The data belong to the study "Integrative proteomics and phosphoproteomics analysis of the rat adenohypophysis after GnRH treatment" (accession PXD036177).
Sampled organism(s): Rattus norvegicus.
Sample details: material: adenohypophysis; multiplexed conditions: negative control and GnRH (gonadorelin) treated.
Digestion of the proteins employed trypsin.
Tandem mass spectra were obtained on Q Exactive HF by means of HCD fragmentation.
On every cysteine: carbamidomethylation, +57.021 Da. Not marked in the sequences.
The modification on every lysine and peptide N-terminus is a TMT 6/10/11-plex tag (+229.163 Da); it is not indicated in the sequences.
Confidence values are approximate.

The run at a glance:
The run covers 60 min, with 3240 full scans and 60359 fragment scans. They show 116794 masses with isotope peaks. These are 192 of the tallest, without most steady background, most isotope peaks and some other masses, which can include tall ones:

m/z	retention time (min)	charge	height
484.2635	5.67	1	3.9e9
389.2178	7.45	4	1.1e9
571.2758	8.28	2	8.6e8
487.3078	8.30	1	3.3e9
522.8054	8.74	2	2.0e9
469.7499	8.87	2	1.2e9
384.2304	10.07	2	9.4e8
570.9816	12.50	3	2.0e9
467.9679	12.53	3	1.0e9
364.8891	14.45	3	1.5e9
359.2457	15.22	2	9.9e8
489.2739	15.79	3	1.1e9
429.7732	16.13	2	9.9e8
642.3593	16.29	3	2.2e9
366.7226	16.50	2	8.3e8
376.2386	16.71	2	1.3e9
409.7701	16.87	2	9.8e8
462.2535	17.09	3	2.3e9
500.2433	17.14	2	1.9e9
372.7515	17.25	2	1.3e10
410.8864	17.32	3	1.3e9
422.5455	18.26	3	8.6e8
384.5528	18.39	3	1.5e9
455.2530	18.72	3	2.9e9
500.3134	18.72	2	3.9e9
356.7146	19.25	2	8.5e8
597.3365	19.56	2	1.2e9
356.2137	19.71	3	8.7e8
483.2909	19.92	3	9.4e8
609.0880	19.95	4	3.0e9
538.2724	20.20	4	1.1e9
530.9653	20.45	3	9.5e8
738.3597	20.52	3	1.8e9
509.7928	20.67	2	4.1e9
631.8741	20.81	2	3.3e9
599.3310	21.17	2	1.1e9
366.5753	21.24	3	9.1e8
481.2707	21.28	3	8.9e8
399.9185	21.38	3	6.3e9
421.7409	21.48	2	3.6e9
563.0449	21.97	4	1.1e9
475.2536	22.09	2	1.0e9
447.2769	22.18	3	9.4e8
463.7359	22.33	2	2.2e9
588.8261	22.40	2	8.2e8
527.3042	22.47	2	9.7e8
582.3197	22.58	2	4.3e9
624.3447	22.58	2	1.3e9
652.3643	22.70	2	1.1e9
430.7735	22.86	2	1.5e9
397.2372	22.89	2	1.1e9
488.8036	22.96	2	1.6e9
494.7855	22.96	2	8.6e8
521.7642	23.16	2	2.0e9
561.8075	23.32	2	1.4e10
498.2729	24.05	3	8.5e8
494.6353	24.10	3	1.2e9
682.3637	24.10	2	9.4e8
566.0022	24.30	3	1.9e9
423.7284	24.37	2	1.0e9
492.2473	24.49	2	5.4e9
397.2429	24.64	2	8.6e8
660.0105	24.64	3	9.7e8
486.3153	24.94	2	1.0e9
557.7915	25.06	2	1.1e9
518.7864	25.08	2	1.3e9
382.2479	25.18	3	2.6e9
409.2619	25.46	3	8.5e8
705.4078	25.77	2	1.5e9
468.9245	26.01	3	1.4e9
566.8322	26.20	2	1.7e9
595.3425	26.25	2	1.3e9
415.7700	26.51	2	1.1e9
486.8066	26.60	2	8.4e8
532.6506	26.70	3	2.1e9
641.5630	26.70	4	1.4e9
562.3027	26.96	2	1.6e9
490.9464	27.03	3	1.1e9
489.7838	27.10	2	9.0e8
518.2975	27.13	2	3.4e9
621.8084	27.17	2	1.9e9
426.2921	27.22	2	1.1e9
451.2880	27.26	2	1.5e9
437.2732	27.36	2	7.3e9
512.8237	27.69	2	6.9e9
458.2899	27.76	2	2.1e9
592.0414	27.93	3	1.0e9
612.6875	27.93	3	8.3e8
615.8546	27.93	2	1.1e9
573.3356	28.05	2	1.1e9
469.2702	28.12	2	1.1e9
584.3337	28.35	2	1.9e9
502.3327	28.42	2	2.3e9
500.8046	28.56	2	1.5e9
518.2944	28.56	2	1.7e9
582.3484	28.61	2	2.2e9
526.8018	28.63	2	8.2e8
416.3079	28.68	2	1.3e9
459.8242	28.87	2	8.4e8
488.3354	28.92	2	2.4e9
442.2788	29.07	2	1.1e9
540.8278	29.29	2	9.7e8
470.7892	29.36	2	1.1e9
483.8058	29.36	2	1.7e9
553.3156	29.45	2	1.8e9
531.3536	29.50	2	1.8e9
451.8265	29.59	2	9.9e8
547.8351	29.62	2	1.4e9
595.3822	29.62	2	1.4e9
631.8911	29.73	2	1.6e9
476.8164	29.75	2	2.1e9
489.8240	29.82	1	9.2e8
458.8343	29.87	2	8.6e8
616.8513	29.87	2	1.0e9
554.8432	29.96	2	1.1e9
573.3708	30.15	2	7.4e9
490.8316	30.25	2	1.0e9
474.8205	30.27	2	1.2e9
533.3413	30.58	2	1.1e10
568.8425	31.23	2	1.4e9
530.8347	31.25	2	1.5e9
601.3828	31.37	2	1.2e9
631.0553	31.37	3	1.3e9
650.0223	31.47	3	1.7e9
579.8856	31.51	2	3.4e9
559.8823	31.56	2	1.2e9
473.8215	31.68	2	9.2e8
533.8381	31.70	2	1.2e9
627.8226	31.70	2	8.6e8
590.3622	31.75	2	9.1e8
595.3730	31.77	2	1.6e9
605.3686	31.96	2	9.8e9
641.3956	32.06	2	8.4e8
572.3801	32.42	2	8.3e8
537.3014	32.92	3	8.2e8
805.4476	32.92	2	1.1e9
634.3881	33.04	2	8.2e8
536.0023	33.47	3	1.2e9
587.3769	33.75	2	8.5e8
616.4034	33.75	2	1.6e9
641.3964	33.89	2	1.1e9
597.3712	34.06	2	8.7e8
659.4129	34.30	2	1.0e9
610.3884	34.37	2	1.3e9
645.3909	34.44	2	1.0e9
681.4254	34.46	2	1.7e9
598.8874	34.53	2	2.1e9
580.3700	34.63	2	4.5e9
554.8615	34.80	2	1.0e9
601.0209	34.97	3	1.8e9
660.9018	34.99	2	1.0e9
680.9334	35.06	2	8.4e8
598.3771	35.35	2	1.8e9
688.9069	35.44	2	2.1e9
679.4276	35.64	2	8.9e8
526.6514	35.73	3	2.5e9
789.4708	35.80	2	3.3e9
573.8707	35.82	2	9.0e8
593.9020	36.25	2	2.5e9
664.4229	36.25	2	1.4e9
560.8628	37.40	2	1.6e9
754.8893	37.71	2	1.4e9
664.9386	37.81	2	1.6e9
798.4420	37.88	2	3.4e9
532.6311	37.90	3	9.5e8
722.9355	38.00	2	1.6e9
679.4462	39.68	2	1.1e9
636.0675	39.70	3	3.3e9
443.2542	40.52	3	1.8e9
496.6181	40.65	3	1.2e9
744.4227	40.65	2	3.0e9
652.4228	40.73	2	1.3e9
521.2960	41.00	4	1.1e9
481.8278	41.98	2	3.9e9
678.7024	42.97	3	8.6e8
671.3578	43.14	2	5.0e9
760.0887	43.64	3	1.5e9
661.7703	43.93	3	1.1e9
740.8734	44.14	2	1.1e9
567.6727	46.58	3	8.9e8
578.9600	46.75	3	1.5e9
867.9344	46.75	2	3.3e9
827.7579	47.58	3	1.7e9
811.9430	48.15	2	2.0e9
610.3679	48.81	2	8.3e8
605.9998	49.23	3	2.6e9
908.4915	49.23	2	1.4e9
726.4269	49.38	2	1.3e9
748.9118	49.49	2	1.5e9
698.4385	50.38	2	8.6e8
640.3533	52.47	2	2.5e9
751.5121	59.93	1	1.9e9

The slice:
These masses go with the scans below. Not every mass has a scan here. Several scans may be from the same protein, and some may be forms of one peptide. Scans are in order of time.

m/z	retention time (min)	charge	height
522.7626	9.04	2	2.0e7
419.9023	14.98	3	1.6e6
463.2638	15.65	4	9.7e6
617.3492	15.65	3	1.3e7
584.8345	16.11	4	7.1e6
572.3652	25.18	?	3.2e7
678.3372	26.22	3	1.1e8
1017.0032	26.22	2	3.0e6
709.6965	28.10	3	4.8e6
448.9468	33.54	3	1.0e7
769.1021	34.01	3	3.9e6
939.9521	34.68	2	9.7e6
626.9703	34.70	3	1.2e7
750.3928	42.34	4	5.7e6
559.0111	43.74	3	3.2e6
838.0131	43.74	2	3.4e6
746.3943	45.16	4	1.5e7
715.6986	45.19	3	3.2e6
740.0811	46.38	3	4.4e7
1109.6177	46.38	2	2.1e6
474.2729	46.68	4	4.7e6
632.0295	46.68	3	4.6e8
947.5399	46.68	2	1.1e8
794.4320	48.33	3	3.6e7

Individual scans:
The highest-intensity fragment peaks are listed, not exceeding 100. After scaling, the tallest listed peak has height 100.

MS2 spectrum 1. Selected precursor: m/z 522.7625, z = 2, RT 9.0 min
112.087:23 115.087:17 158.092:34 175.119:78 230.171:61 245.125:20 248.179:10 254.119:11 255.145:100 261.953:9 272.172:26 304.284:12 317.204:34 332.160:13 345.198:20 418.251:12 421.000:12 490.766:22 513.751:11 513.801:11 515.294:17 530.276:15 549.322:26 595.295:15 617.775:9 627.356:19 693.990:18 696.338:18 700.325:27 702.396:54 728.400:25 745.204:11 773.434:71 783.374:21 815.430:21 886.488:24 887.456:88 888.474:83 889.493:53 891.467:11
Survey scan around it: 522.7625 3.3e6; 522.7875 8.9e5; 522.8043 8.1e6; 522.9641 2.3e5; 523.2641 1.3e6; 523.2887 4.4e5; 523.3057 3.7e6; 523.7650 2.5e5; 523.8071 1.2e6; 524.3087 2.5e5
Top candidate: DSYTSSR
Confidence in the match: 95%
Source protein: RNA-binding motif protein, X chromosome (Rbmx, Q4V898)
Fragment annotation:
175.119 → y1
230.171 → whole tag
158.092 → y1-NH3
317.204 → a1
700.325 → y6
112.087 → imm(R-NH3)
783.374 → b5
345.198 → b1
245.125 → y2-NH3
696.338 → b4
595.295 → b3
332.160 → y3-NH3
513.751 → parent-H2O++

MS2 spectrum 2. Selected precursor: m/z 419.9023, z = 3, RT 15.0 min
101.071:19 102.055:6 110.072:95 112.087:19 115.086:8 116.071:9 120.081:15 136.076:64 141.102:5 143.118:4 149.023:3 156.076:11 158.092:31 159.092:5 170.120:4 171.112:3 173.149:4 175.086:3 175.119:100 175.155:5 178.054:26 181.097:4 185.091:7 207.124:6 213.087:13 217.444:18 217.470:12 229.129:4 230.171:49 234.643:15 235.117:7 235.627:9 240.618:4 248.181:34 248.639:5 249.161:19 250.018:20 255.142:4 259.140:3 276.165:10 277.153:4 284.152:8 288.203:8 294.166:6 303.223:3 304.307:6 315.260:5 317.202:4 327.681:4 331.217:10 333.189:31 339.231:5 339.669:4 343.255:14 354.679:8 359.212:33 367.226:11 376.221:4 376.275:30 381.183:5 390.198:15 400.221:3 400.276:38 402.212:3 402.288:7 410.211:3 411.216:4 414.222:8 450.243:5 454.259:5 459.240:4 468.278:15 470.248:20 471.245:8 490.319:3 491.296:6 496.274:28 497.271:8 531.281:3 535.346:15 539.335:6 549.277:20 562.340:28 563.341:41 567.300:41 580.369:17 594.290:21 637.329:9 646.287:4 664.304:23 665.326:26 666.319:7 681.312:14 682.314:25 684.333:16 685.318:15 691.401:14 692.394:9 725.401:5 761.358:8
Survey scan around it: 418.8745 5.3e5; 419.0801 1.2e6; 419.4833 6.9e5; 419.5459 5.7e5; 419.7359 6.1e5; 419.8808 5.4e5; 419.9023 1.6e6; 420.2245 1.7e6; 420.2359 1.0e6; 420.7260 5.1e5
Top candidate: IGYQPHGTR
Confidence in the match: 99%
Source protein: Cysteine sulfinic acid decarboxylase (Csad, Q64611)
Fragment annotation:
175.119 → y1
110.072 → imm(H)
136.076 → imm(Y)
230.171 → whole tag
567.300 → y5
563.341 → b3
400.276 → b2
333.189 → y3
158.092 → y1-NH3
470.248 → y4
112.087 → imm(R-NH3)
101.071 → imm(Q)
535.346 → a3
691.401 → b4
343.255 → b1
276.165 → y2
235.627 → y4++
284.152 → y5++
414.222 → parent-NH3+++
315.260 → a1
454.259 → b6-H2O++
339.669 → y6-NH3++
259.140 → y2-NH3

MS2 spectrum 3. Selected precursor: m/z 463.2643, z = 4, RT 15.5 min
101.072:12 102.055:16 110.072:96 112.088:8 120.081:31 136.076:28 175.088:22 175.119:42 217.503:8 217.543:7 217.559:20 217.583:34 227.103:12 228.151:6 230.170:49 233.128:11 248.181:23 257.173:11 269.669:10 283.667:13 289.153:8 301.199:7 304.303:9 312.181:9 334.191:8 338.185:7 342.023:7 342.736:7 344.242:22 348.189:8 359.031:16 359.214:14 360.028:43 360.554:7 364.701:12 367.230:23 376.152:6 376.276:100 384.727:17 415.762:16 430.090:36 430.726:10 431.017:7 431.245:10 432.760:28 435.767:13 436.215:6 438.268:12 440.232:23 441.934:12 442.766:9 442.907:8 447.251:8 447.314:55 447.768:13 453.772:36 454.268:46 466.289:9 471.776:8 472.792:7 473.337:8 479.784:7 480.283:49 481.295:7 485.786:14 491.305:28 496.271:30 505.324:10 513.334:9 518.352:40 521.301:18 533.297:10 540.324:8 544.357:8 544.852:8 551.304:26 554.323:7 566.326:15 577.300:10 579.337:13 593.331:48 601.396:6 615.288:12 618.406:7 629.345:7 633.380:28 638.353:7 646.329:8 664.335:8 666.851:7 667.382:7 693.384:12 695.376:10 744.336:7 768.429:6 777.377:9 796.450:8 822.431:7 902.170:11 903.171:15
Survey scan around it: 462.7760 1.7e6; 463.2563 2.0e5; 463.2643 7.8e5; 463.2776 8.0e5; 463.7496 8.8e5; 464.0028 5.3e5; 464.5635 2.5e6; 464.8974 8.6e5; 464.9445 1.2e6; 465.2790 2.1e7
Top candidate: EKNEPEM(ox)AAK
Confidence in the match: 99%
Source protein: Alpha-2-macroglobulin receptor-associated protein (Lrpap1, Q99068)
Fragment annotation:
376.276 → y1
447.314 → y2
480.283 → b4++
230.170 → whole tag
593.331 → b6++
518.352 → y3
415.762 → b3++
102.055 → imm(E)
359.214 → b1
666.851 → b7++

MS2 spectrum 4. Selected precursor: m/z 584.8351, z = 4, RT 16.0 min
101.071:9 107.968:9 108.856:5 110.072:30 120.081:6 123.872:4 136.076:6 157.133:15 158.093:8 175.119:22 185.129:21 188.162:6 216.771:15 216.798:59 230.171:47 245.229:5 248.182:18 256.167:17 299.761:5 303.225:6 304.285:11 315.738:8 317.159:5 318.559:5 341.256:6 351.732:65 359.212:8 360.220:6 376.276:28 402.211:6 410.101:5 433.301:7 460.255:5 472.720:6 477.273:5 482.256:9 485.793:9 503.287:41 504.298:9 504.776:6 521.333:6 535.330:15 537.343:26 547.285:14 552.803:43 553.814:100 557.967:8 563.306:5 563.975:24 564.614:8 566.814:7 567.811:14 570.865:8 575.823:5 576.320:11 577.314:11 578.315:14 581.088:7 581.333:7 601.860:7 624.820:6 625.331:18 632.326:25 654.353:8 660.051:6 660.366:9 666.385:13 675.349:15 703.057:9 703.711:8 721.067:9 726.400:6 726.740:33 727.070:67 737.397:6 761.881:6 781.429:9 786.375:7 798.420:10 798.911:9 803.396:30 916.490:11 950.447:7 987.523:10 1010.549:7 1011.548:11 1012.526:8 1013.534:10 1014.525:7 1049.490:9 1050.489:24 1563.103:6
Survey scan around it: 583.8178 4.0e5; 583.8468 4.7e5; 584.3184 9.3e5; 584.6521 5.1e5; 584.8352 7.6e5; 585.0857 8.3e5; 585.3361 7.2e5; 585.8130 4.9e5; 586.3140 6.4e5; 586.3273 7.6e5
Top candidate: ESSKDEEPQKDK
Confidence in the match: 90%
Source protein: Microtubule-associated protein 2 (Map2, P15146)
Fragment annotation:
230.171 → whole tag
503.287 → b5++
376.276 → y1
537.343 → y5++
632.326 → b7++
567.811 → b6++
666.385 → y7++
101.071 → imm(Q)
359.212 → b1
654.353 → b11+++
601.860 → y6++
660.051 → y11+++

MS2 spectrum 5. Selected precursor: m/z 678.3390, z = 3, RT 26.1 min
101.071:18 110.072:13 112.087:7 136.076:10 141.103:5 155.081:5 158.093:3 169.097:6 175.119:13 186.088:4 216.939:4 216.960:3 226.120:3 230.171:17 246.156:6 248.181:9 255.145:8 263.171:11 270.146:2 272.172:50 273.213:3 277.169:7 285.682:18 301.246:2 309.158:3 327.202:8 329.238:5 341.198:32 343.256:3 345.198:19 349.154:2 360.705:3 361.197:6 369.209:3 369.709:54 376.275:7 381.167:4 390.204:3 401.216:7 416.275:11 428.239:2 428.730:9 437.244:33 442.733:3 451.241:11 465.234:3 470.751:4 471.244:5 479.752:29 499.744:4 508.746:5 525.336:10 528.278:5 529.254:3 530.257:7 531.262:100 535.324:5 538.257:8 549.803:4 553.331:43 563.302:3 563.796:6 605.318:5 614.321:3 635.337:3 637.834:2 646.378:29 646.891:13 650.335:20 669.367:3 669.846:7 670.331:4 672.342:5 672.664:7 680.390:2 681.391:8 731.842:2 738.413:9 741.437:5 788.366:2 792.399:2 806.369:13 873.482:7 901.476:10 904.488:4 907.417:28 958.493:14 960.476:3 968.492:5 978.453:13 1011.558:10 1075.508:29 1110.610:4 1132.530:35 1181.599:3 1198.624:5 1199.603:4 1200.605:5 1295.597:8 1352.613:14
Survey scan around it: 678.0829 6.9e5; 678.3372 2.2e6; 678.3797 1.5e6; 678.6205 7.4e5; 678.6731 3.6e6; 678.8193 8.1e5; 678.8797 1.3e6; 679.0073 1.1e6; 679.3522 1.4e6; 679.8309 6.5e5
Top candidate: VSHQGYGPATEFEEPR
Confidence in the match: 99%
Source protein: Alpha-2-macroglobulin receptor-associated protein (Lrpap1, Q99068)
Fragment annotation:
369.709 → b5++
272.172 → y2
553.331 → b3
1132.530 → y10
341.198 → b4++
479.752 → b7++
1075.508 → y9
907.417 → y7
101.071 → imm(Q)
230.171 → whole tag
958.493 → b7
1352.613 → y12
175.119 → y1
978.453 → y8
806.369 → y6
110.072 → imm(H)
416.275 → b2
451.241 → b6++
136.076 → imm(Y)
901.476 → b6
525.336 → a3
738.413 → b5
681.391 → b4
255.145 → y2-NH3
1295.597 → y11
538.257 → y9++
401.216 → y3
277.169 → b3++
672.664 → parent-NH3+++
530.257 → y4
112.087 → imm(R-NH3)
873.482 → a6
563.796 → b9++
169.097 → int. PA
361.197 → b5-NH3++
141.103 → int. PA-CO
605.318 → b10-H2O++
528.278 → b8++
329.238 → b1
155.081 → int. GP
535.324 → b3-H2O
670.331 → b11-NH3++
186.088 → int. QG
470.751 → b7-H2O++
529.254 → y9-H2O++
226.120 → int. GPA
614.321 → b10++
360.705 → b5-H2O++
158.093 → y1-NH3
270.146 → int. PAT
301.246 → a1
731.842 → y13-H2O++
788.366 → y6-H2O

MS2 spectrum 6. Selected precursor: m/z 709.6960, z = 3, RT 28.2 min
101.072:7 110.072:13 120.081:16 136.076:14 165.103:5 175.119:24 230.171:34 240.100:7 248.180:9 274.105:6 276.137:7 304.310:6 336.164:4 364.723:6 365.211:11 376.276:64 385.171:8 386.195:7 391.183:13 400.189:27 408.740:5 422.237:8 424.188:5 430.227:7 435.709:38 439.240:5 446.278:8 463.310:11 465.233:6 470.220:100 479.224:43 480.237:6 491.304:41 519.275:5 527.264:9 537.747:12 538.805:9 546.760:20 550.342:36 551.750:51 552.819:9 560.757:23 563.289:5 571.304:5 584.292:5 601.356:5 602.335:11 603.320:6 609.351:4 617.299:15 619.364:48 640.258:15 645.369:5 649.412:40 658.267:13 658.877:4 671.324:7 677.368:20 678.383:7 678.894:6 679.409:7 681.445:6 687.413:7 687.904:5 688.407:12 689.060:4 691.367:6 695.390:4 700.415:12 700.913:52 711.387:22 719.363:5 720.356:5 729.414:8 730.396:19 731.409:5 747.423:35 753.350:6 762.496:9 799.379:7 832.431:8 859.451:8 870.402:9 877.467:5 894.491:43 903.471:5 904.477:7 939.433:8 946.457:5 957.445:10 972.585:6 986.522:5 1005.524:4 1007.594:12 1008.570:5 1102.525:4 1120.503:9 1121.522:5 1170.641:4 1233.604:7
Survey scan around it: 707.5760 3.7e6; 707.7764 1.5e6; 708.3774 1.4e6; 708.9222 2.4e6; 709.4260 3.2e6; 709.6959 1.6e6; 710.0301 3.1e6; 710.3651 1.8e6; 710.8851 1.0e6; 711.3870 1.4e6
Top candidate: CHGSQASYLFQQDK
Confidence in the match: 99%
Source protein: Cysteine sulfinic acid decarboxylase (Csad, Q64611)
Fragment annotation:
470.220 → b7-H2O++
376.276 → y1
551.750 → b8-H2O++
619.364 → y3
479.224 → b7++
894.491 → y5
491.304 → y2
435.709 → b6++
747.423 → y4
230.171 → whole tag
400.189 → b5++
560.757 → b8++
730.396 → y4-NH3
120.081 → imm(F)
617.299 → b9++
136.076 → imm(Y)
110.072 → imm(H)
391.183 → b5-H2O++
365.211 → y4-H2O++
602.335 → y3-NH3
957.445 → b7
1120.503 → b8
527.264 → b2
870.402 → b6
729.414 → y4-H2O
939.433 → b7-H2O
671.324 → b4
101.072 → imm(Q)
276.137 → int. FQ
1233.604 → b9
799.379 → b5
601.356 → y3-H2O
439.240 → y5-NH3++
877.467 → y5-NH3
584.292 → b3
1170.641 → y7
336.164 → b4++

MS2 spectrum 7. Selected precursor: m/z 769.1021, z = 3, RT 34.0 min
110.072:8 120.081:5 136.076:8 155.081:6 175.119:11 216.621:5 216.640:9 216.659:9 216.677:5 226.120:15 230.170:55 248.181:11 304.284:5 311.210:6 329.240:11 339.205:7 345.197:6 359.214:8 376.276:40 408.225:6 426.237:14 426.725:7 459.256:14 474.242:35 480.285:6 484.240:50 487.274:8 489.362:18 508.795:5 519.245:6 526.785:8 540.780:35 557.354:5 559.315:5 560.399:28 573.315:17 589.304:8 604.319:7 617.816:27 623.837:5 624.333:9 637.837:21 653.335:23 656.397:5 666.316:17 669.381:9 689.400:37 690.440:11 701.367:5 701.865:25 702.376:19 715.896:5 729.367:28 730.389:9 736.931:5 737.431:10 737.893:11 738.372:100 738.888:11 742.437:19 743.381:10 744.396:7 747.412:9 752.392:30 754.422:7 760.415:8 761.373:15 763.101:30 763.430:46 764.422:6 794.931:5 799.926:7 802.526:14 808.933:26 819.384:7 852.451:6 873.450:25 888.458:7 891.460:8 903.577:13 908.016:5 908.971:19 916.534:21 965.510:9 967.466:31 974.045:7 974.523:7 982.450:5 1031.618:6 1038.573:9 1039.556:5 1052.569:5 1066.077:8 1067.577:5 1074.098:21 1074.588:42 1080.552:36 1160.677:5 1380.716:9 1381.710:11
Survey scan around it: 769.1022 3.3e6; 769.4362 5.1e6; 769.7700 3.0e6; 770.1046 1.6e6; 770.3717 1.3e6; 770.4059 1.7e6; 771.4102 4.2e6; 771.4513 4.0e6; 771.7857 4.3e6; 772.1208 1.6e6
Top candidate: EDQKGEEQTIEALK
Confidence in the match: 99%
Source protein: Microtubule-associated protein 2 (Map2, P15146) (or a close relative)
Fragment annotation:
230.170 → whole tag
763.430 → parent-NH3+++
376.276 → y1
474.242 → b2
752.392 → b9++
763.101 → parent-H2O+++
560.399 → y3
808.933 → b10++
701.865 → b8++
873.450 → b11++
916.534 → y12++
637.837 → b7++
908.971 → b12++
489.362 → y2
573.315 → b6++
802.526 → y5
903.577 → y6
743.381 → b9-H2O++
965.510 → b13++
359.214 → b1
799.926 → b10-H2O++
974.045 → y13++
480.285 → b4++
908.016 → y12-NH3++
508.795 → b5++
1160.677 → y8

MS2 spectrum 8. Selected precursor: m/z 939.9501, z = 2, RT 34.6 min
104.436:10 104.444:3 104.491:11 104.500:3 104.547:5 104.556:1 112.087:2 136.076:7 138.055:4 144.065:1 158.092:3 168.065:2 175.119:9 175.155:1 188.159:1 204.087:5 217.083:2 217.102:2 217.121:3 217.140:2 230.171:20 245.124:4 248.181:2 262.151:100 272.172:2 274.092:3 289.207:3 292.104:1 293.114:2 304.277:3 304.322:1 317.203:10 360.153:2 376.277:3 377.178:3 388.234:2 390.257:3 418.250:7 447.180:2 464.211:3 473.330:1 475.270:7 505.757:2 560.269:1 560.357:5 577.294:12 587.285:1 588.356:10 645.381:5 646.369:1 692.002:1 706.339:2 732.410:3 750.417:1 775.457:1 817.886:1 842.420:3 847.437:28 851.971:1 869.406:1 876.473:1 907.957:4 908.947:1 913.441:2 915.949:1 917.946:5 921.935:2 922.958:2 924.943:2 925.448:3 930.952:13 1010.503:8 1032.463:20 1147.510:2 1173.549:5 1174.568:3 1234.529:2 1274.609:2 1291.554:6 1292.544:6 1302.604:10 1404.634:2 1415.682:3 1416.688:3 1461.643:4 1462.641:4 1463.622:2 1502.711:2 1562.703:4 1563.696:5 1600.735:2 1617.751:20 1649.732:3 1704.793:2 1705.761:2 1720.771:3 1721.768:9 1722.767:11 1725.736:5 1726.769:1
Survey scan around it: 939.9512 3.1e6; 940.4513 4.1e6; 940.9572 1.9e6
Top candidate: STGLGSDYYELSDSR
Confidence in the match: 99%
Source protein: Microtubule-associated protein 2 (Map2, P15146)
Fragment annotation:
262.151 → y2
847.437 → b7
1617.751 → b13
230.171 → whole tag
1032.463 → y8
930.952 → parent-H2O++
577.294 → y5
1302.604 → b10
317.203 → b1
588.356 → b4
175.119 → y1
1010.503 → b8
418.250 → b2
475.270 → b3
136.076 → imm(Y)
1291.554 → y11
560.357 → a4
1173.549 → b9
645.381 → b5
1563.696 → y14 isotope
1462.641 → y13 isotope
1562.703 → y14
1461.643 → y13
245.124 → y2-NH3
289.207 → a1
1416.688 → b11 isotope
732.410 → b6
1415.682 → b11
158.092 → y1-NH3
390.257 → a2
464.211 → y4
377.178 → y3
112.087 → imm(R-NH3)
447.180 → y4-NH3
1404.634 → y12
1704.793 → b14
360.153 → y3-NH3
1274.609 → a10
1502.711 → b12
1234.529 → y10
293.114 → int. YE
706.339 → y6
560.269 → y5-NH3
869.406 → y7

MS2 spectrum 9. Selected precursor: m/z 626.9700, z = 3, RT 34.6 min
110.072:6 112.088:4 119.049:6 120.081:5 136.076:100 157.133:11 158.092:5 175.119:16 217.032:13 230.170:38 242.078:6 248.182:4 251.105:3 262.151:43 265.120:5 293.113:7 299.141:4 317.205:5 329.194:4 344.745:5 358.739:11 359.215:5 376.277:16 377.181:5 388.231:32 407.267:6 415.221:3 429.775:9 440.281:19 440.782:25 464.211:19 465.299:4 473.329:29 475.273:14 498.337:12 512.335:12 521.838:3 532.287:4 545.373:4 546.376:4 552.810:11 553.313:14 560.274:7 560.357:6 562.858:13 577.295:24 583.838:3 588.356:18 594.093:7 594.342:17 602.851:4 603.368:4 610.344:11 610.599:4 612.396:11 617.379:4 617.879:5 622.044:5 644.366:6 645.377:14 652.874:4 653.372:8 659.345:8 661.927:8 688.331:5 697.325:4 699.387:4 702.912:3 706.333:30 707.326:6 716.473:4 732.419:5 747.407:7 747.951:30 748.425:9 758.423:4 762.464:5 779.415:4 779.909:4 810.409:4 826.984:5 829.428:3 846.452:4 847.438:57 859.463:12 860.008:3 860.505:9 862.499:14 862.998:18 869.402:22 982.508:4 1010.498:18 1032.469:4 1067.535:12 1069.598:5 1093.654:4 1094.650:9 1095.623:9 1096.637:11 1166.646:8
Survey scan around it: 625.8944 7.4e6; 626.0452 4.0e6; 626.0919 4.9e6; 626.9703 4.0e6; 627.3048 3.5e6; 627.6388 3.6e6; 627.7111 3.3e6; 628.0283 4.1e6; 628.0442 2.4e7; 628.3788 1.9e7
The same neutral mass as scan 8, in a different charge state and at about the same time. Recurring here: that scan's y1, y2, y3, y4, y5, y6, y7 and y8.
Top candidate: STGLGSDYYELSDSR
Confidence in the match: 99%
Source protein: Microtubule-associated protein 2 (Map2, P15146)
Fragment annotation:
136.076 → imm(Y)
847.438 → b7
262.151 → y2
230.170 → whole tag
706.333 → y6
577.295 → y5
869.402 → y7
464.211 → y4
1010.498 → b8
588.356 → b4
175.119 → y1
645.377 → b5
475.273 → b3
560.274 → y5-NH3
158.092 → y1-NH3
688.331 → y6-H2O
377.181 → y3
317.205 → b1
732.419 → b6
112.088 → imm(R-NH3)
1032.469 → y8
982.508 → a8
617.379 → a5
829.428 → b7-H2O

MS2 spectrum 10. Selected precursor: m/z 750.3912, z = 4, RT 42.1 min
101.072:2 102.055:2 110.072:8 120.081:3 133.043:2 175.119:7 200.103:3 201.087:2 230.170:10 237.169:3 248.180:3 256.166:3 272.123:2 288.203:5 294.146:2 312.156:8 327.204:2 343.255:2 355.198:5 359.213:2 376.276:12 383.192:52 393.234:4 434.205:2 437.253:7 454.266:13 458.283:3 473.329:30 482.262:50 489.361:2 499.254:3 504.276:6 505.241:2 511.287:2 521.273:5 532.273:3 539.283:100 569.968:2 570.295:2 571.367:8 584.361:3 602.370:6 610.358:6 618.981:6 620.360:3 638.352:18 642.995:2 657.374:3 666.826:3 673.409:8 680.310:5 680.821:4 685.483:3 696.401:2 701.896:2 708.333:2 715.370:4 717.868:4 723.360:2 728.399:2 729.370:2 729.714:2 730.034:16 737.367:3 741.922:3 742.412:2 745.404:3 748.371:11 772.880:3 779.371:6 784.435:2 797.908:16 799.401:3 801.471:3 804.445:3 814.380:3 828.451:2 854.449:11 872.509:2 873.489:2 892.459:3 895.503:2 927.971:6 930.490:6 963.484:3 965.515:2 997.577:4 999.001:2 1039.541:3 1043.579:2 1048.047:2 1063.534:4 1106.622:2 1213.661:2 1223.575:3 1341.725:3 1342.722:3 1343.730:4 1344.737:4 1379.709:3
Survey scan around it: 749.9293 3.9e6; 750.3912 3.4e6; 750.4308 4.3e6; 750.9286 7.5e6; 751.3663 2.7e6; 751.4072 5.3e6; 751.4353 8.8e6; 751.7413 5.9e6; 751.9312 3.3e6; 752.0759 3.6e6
Top candidate: RPYPHDEELEVLM(ox)AAEAQAEPK as its M+1 isotope
Confidence in the match: 98%
Source protein: Microtubule-associated protein 2 (Map2, P15146)
Fragment annotation:
473.329 → y2
797.908 → b11++
376.276 → y1
854.449 → b12++
748.371 → b10++
230.170 → whole tag
110.072 → imm(H)
673.409 → y4
618.981 → b13+++
602.370 → y3
927.971 → b13++
1063.534 → b16++
801.471 → y5
963.484 → b14++
584.361 → y3-H2O
532.273 → b11+++
237.169 → y2++
799.401 → b19+++
499.254 → b10+++
569.968 → b12+++
872.509 → y6
102.055 → imm(E)
784.435 → y5-NH3
999.001 → b15++
101.072 → imm(Q)
272.123 → int. AAE

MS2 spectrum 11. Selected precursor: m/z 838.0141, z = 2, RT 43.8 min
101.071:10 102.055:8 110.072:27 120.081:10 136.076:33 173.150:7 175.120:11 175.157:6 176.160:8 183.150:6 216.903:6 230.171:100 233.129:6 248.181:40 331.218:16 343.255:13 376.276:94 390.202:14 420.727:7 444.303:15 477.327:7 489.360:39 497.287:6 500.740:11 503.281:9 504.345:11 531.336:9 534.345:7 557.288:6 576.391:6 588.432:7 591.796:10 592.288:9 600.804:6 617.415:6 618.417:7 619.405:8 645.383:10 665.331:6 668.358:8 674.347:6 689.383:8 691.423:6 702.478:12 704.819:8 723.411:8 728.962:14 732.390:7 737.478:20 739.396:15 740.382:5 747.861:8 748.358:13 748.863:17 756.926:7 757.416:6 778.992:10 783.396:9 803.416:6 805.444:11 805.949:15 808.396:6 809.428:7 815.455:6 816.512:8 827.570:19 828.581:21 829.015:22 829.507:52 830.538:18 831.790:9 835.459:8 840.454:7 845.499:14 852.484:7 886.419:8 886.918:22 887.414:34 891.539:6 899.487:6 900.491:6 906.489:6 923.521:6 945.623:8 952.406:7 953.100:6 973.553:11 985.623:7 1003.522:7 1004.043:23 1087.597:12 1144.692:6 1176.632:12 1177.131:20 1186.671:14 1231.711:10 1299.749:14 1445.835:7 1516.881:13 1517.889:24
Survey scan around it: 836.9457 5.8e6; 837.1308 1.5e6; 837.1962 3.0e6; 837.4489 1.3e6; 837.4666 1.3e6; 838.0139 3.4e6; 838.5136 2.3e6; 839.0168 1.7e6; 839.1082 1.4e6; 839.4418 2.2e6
Top candidate: TLSNSLQNVIK
Confidence in the match: 99%
Source protein: Exocyst complex component (Exoc6b, A0ABK0M2U2)
Fragment annotation:
230.171 → whole tag
376.276 → y1
829.507 → parent-NH3++
489.360 → y2
829.015 → parent-H2O++
830.538 → y5
331.218 → b1
444.303 → b2
1299.749 → b10
845.499 → b6
1186.671 → b9
702.478 → y4
1087.597 → b8
973.553 → b7
101.071 → imm(Q)
1231.711 → y9
645.383 → b4
531.336 → b3
588.432 → y3
1144.692 → y8

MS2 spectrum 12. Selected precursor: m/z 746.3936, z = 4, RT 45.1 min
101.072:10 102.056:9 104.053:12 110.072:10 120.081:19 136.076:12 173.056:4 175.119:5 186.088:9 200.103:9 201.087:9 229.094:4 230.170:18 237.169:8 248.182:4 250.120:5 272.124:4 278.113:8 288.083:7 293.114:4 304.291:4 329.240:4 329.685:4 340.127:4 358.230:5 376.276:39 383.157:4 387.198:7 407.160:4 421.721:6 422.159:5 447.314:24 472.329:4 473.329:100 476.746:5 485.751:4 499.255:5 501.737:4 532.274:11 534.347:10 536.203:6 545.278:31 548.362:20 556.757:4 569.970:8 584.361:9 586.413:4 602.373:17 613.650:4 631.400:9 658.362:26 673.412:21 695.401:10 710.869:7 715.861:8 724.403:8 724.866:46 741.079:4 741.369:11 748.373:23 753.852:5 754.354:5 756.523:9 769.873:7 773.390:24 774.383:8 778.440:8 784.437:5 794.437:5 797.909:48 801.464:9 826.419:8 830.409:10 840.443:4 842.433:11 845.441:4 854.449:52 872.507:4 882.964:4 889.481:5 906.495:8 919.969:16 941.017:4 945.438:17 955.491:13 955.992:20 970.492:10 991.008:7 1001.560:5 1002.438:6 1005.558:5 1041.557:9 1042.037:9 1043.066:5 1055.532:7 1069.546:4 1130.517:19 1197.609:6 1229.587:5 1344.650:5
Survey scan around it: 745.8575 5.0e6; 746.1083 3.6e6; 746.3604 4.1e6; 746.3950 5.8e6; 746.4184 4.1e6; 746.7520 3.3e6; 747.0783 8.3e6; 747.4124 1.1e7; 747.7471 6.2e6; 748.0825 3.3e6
Top candidate: RPYPHDEELEVLMAAEAQAEPK as its M+1 isotope
Confidence in the match: 99%
Source protein: Microtubule-associated protein 2 (Map2, P15146)
Fragment annotation:
473.329 → y2
854.449 → b12++
797.909 → b11++
376.276 → y1
748.373 → b10++
673.412 → y4
955.992 → b14++ isotope
230.170 → whole tag
602.373 → y3
919.969 → b13++
955.491 → b14++
104.053 → imm(M)
136.076 → imm(Y)
532.274 → b11+++
101.072 → imm(Q)
110.072 → imm(H)
801.464 → y5
200.103 → int. AQ
102.056 → imm(E)
201.087 → int. AE
584.361 → y3-H2O
569.970 → b12+++
237.169 → y2++
991.008 → b15++
1055.532 → b16++
499.255 → b10+++
784.437 → y5-NH3
872.507 → y6
272.124 → int. AAE
845.441 → b12-H2O++
613.650 → b13+++

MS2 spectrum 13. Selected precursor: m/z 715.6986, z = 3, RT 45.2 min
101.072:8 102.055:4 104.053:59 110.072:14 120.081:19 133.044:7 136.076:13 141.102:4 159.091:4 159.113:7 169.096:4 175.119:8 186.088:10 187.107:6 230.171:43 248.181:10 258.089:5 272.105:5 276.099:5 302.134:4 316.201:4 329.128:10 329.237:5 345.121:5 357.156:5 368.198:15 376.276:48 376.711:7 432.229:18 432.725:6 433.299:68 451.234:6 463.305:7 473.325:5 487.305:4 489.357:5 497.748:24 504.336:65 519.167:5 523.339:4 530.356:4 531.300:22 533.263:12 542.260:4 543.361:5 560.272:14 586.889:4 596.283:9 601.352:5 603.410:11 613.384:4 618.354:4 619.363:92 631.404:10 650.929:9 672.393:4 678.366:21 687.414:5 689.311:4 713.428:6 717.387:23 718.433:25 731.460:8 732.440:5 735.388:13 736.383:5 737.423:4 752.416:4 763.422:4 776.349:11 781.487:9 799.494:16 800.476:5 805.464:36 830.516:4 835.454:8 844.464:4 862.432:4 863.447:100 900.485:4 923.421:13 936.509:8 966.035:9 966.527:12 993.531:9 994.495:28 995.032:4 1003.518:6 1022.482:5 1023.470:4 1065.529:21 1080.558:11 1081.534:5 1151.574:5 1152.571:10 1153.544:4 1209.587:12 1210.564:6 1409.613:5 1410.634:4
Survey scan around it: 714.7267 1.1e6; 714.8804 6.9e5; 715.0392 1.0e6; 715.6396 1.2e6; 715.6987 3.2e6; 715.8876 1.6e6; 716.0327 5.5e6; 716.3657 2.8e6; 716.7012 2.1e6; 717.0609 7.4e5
Top candidate: VSDFGQMASGMSVDAGK
Confidence in the match: 99%
Source protein: Microtubule-associated protein 2 (Map2, P15146)
Fragment annotation:
863.447 → b6
619.363 → y4
433.299 → y2
504.336 → y3
104.053 → imm(M)
376.276 → y1
230.171 → whole tag
805.464 → y6
994.495 → b7
718.433 → y5
717.387 → b5-H2O
531.300 → b3
678.366 → b4
1065.529 → b8
120.081 → imm(F)
735.388 → b5
1209.587 → b10
1080.558 → y9
186.088 → int. GQ
1152.571 → b9
993.531 → y8
936.509 → y7
835.454 → a6
101.072 → imm(Q)
159.113 → int. SV-CO
187.107 → int. SV
329.237 → b1
601.352 → y4-H2O
487.305 → y3-NH3
169.096 → int. SV-H2O
302.134 → int. SVD
1410.634 → b12-NH3

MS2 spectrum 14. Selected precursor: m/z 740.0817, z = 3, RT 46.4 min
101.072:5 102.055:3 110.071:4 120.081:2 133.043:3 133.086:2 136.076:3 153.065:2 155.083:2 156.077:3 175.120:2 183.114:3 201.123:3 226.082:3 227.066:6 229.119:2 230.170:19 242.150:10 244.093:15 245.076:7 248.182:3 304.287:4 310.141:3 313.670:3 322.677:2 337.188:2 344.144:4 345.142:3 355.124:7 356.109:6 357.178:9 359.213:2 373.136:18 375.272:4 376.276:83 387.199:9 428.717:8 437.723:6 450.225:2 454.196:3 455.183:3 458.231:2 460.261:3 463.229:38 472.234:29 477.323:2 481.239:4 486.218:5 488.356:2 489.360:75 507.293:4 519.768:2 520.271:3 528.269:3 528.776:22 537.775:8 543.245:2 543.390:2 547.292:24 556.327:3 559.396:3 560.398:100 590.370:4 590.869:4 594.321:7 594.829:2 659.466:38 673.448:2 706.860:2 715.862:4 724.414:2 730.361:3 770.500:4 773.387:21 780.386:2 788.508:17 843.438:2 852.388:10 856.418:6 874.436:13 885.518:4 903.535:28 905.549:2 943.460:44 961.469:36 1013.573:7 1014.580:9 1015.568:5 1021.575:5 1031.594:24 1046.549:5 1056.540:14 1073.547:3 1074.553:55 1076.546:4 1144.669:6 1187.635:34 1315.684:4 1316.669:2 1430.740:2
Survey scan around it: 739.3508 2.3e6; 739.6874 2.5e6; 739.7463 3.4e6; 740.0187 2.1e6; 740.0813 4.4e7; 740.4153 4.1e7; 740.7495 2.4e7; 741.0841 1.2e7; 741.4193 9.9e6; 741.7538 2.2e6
Top candidate: ETSPETSLIQDEVALK
Confidence in the match: 99%
Source protein: Microtubule-associated protein 2 (Map2, P15146)
Fragment annotation:
560.398 → y3
376.276 → y1
489.360 → y2
1074.553 → b8
943.460 → b7-H2O
659.466 → y4
961.469 → b7
1187.635 → b9
903.535 → y6
547.292 → b3
1031.594 → y7
773.387 → b5
230.170 → whole tag
373.136 → int. QDE
788.508 → y5
244.093 → int. QD
1056.540 → b8-H2O
874.436 → b6
242.150 → int. IQ
357.178 → int. IQD
245.076 → int. DE
355.124 → int. QDE-H2O
1144.669 → y8
856.418 → b6-H2O
227.066 → int. DE-H2O
486.218 → int. IQDE
101.072 → imm(Q)
1315.684 → b10
344.144 → int. DEV
885.518 → y6-H2O
770.500 → y5-H2O
507.293 → y7-H2O++
102.055 → imm(E)
460.261 → b2
528.269 → int. PETSL
201.123 → int. SL
183.114 → int. SL-H2O
359.213 → b1
229.119 → int. EV

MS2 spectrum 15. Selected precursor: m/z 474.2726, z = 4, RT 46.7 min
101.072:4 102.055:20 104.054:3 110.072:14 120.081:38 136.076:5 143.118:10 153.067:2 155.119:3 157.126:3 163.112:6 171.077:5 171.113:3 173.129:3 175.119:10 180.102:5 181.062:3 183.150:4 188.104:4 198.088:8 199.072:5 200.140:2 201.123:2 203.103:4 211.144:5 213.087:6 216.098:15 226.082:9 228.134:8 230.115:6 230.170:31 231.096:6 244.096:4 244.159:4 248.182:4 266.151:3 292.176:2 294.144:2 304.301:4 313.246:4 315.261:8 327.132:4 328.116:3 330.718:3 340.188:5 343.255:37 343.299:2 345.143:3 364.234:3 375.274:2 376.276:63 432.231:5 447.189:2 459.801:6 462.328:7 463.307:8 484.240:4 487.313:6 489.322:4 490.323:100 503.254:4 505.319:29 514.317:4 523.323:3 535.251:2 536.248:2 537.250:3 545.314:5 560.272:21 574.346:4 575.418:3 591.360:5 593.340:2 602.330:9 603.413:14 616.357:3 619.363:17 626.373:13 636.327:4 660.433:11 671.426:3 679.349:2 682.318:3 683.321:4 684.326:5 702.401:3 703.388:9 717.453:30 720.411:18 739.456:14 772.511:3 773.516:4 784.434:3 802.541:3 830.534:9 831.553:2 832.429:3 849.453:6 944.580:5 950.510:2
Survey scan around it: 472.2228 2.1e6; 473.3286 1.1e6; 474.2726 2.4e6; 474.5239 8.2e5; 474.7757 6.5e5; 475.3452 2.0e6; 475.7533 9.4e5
Top candidate: LFIGGLNTETNEK
Confidence in the match: 99%
Source protein: RNA-binding motif protein, X chromosome (Rbmx, Q4V898) (or a close relative)
Fragment annotation:
490.323 → b2
376.276 → y1
120.081 → imm(F)
343.255 → b1
230.170 → whole tag
717.453 → b5
505.319 → y2
102.055 → imm(E)
720.411 → y4
619.363 → y3
216.098 → int. NT
603.413 → b3
660.433 → b4
143.118 → int. IG-CO
830.534 → b6
602.330 → y3-NH3
703.388 → y4-NH3
226.082 → int. NE-H2O
198.088 → int. NT-H2O
228.134 → int. LN
315.261 → a1
462.328 → a2
231.096 → int. TE
487.313 → y2-H2O
213.087 → int. TE-H2O
849.453 → y5
944.580 → b7
188.104 → int. NT-CO
327.132 → int. NTE-H2O
244.096 → int. NE
244.159 → y2-H2O++
203.103 → int. TE-CO
702.401 → y4-H2O
345.143 → int. NTE
802.541 → a6
171.113 → int. IG
575.418 → a3
832.429 → y5-NH3
950.510 → y6
200.140 → int. LN-CO

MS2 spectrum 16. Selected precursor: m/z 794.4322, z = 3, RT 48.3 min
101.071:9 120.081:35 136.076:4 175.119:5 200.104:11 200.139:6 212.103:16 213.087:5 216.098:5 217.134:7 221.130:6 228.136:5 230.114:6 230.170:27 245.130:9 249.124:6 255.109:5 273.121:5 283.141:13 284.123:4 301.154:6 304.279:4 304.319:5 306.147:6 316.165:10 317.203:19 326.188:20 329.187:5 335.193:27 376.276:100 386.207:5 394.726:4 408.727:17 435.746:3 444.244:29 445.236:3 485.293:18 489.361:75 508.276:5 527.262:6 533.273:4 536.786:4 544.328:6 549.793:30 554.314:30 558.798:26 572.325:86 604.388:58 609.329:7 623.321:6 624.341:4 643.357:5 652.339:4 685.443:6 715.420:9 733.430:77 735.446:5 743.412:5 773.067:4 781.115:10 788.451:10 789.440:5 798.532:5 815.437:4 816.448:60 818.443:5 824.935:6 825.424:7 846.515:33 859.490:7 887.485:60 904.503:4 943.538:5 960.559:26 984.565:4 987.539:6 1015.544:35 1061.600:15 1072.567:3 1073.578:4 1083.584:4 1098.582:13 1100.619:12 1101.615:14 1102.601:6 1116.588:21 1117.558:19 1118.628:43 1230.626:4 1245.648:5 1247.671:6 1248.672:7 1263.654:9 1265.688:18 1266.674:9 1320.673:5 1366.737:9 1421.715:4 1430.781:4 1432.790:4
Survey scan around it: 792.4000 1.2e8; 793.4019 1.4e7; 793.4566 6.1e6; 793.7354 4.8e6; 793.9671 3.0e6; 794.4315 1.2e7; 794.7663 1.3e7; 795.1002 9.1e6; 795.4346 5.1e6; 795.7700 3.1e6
Top candidate: SPASPFAQTFGTNLEDIK
Confidence in the match: 99%
Source protein: Microtubule-associated protein 2 (Map2, P15146)
Fragment annotation:
376.276 → y1
572.325 → b4
733.430 → y4
489.361 → y2
816.448 → b6
887.485 → b7
604.388 → y3
1118.628 → y8
120.081 → imm(F)
1015.544 → b8
846.515 → y5
554.314 → b4-H2O
230.170 → whole tag
960.559 → y6
1116.588 → b9
317.203 → b1
1265.688 → y9
485.293 → b3
212.103 → int. QT-H2O
1061.600 → y7
1101.615 → y8-H2O isotope
283.141 → int. AQT-H2O
1098.582 → b9-H2O
1100.619 → y8-H2O
200.104 → int. AQ
788.451 → a6
316.165 → int. PFA
1263.654 → b10
245.130 → int. PF
1366.737 → y10
101.071 → imm(Q)
715.420 → y4-H2O
1248.672 → y9-NH3
217.134 → int. PF-CO
859.490 → a7
306.147 → int. TFG
221.130 → int. TF-CO
200.139 → int. NL-CO
544.328 → a4
230.114 → int. QT
249.124 → int. TF
301.154 → int. AQT
273.121 → int. GTN
255.109 → int. GTN-H2O
1245.648 → b10-H2O
228.136 → int. NL
1320.673 → b11
216.098 → int. TN
943.538 → y6-NH3
624.341 → y9-H2O++
1421.715 → b12

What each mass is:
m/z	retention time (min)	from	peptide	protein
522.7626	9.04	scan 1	DSYTSSR	Rbmx
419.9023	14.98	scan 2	IGYQPHGTR	Csad
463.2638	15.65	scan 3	EKNEPEM(ox)AAK	Lrpap1
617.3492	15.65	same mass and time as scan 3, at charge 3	EKNEPEM(ox)AAK	Lrpap1
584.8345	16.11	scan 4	ESSKDEEPQKDK	Map2
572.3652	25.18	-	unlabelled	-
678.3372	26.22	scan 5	VSHQGYGPATEFEEPR	Lrpap1
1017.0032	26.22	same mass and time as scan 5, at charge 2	VSHQGYGPATEFEEPR	Lrpap1
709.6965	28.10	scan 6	CHGSQASYLFQQDK	Csad
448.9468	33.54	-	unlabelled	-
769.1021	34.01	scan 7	EDQKGEEQTIEALK	Map2 (or a close relative)
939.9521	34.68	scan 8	STGLGSDYYELSDSR	Map2
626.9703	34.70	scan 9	STGLGSDYYELSDSR	Map2
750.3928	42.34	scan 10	RPYPHDEELEVLM(ox)AAEAQAEPK as its M+1 isotope	Map2
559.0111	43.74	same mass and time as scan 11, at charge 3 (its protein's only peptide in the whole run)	TLSNSLQNVIK	Exoc6b (rests on one peptide)
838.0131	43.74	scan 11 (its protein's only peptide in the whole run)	TLSNSLQNVIK	Exoc6b (rests on one peptide)
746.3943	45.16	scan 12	RPYPHDEELEVLMAAEAQAEPK as its M+1 isotope	Map2
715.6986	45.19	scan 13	VSDFGQMASGMSVDAGK	Map2
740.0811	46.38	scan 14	ETSPETSLIQDEVALK	Map2
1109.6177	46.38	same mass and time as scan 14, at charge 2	ETSPETSLIQDEVALK	Map2
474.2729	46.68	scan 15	LFIGGLNTETNEK	Rbmx (or a close relative)
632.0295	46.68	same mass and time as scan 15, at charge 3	LFIGGLNTETNEK	Rbmx (or a close relative)
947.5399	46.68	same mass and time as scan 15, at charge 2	LFIGGLNTETNEK	Rbmx (or a close relative)
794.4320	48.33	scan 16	SPASPFAQTFGTNLEDIK	Map2

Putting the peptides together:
- Scans 1 and 15: 2 peptides of RNA-binding motif protein, X chromosome (Rbmx, Q4V898). These scans cover residues 10-22 and 325-331 of its 390 residues. 1 of the peptides could also come from a close relative.
- Scans 2 and 6: 2 peptides of Cysteine sulfinic acid decarboxylase (Csad, Q64611). These scans cover residues 328-341 and 453-461 of its 493 residues.
- Scans 3 and 5: 2 peptides of Alpha-2-macroglobulin receptor-associated protein (Lrpap1, Q99068). These scans cover residues 41-50 and 244-259 of its 360 residues.
- Scans 4, 7, 8, 9, 10, 12, 13, 14 and 16: 7 peptides of Microtubule-associated protein 2 (Map2, P15146). These scans cover residues 221-238, 365-376, 482-495, 585-599, 1057-1073, 1160-1175 and 1329-1350 of its 1861 residues. 1 of the peptides could also come from a close relative.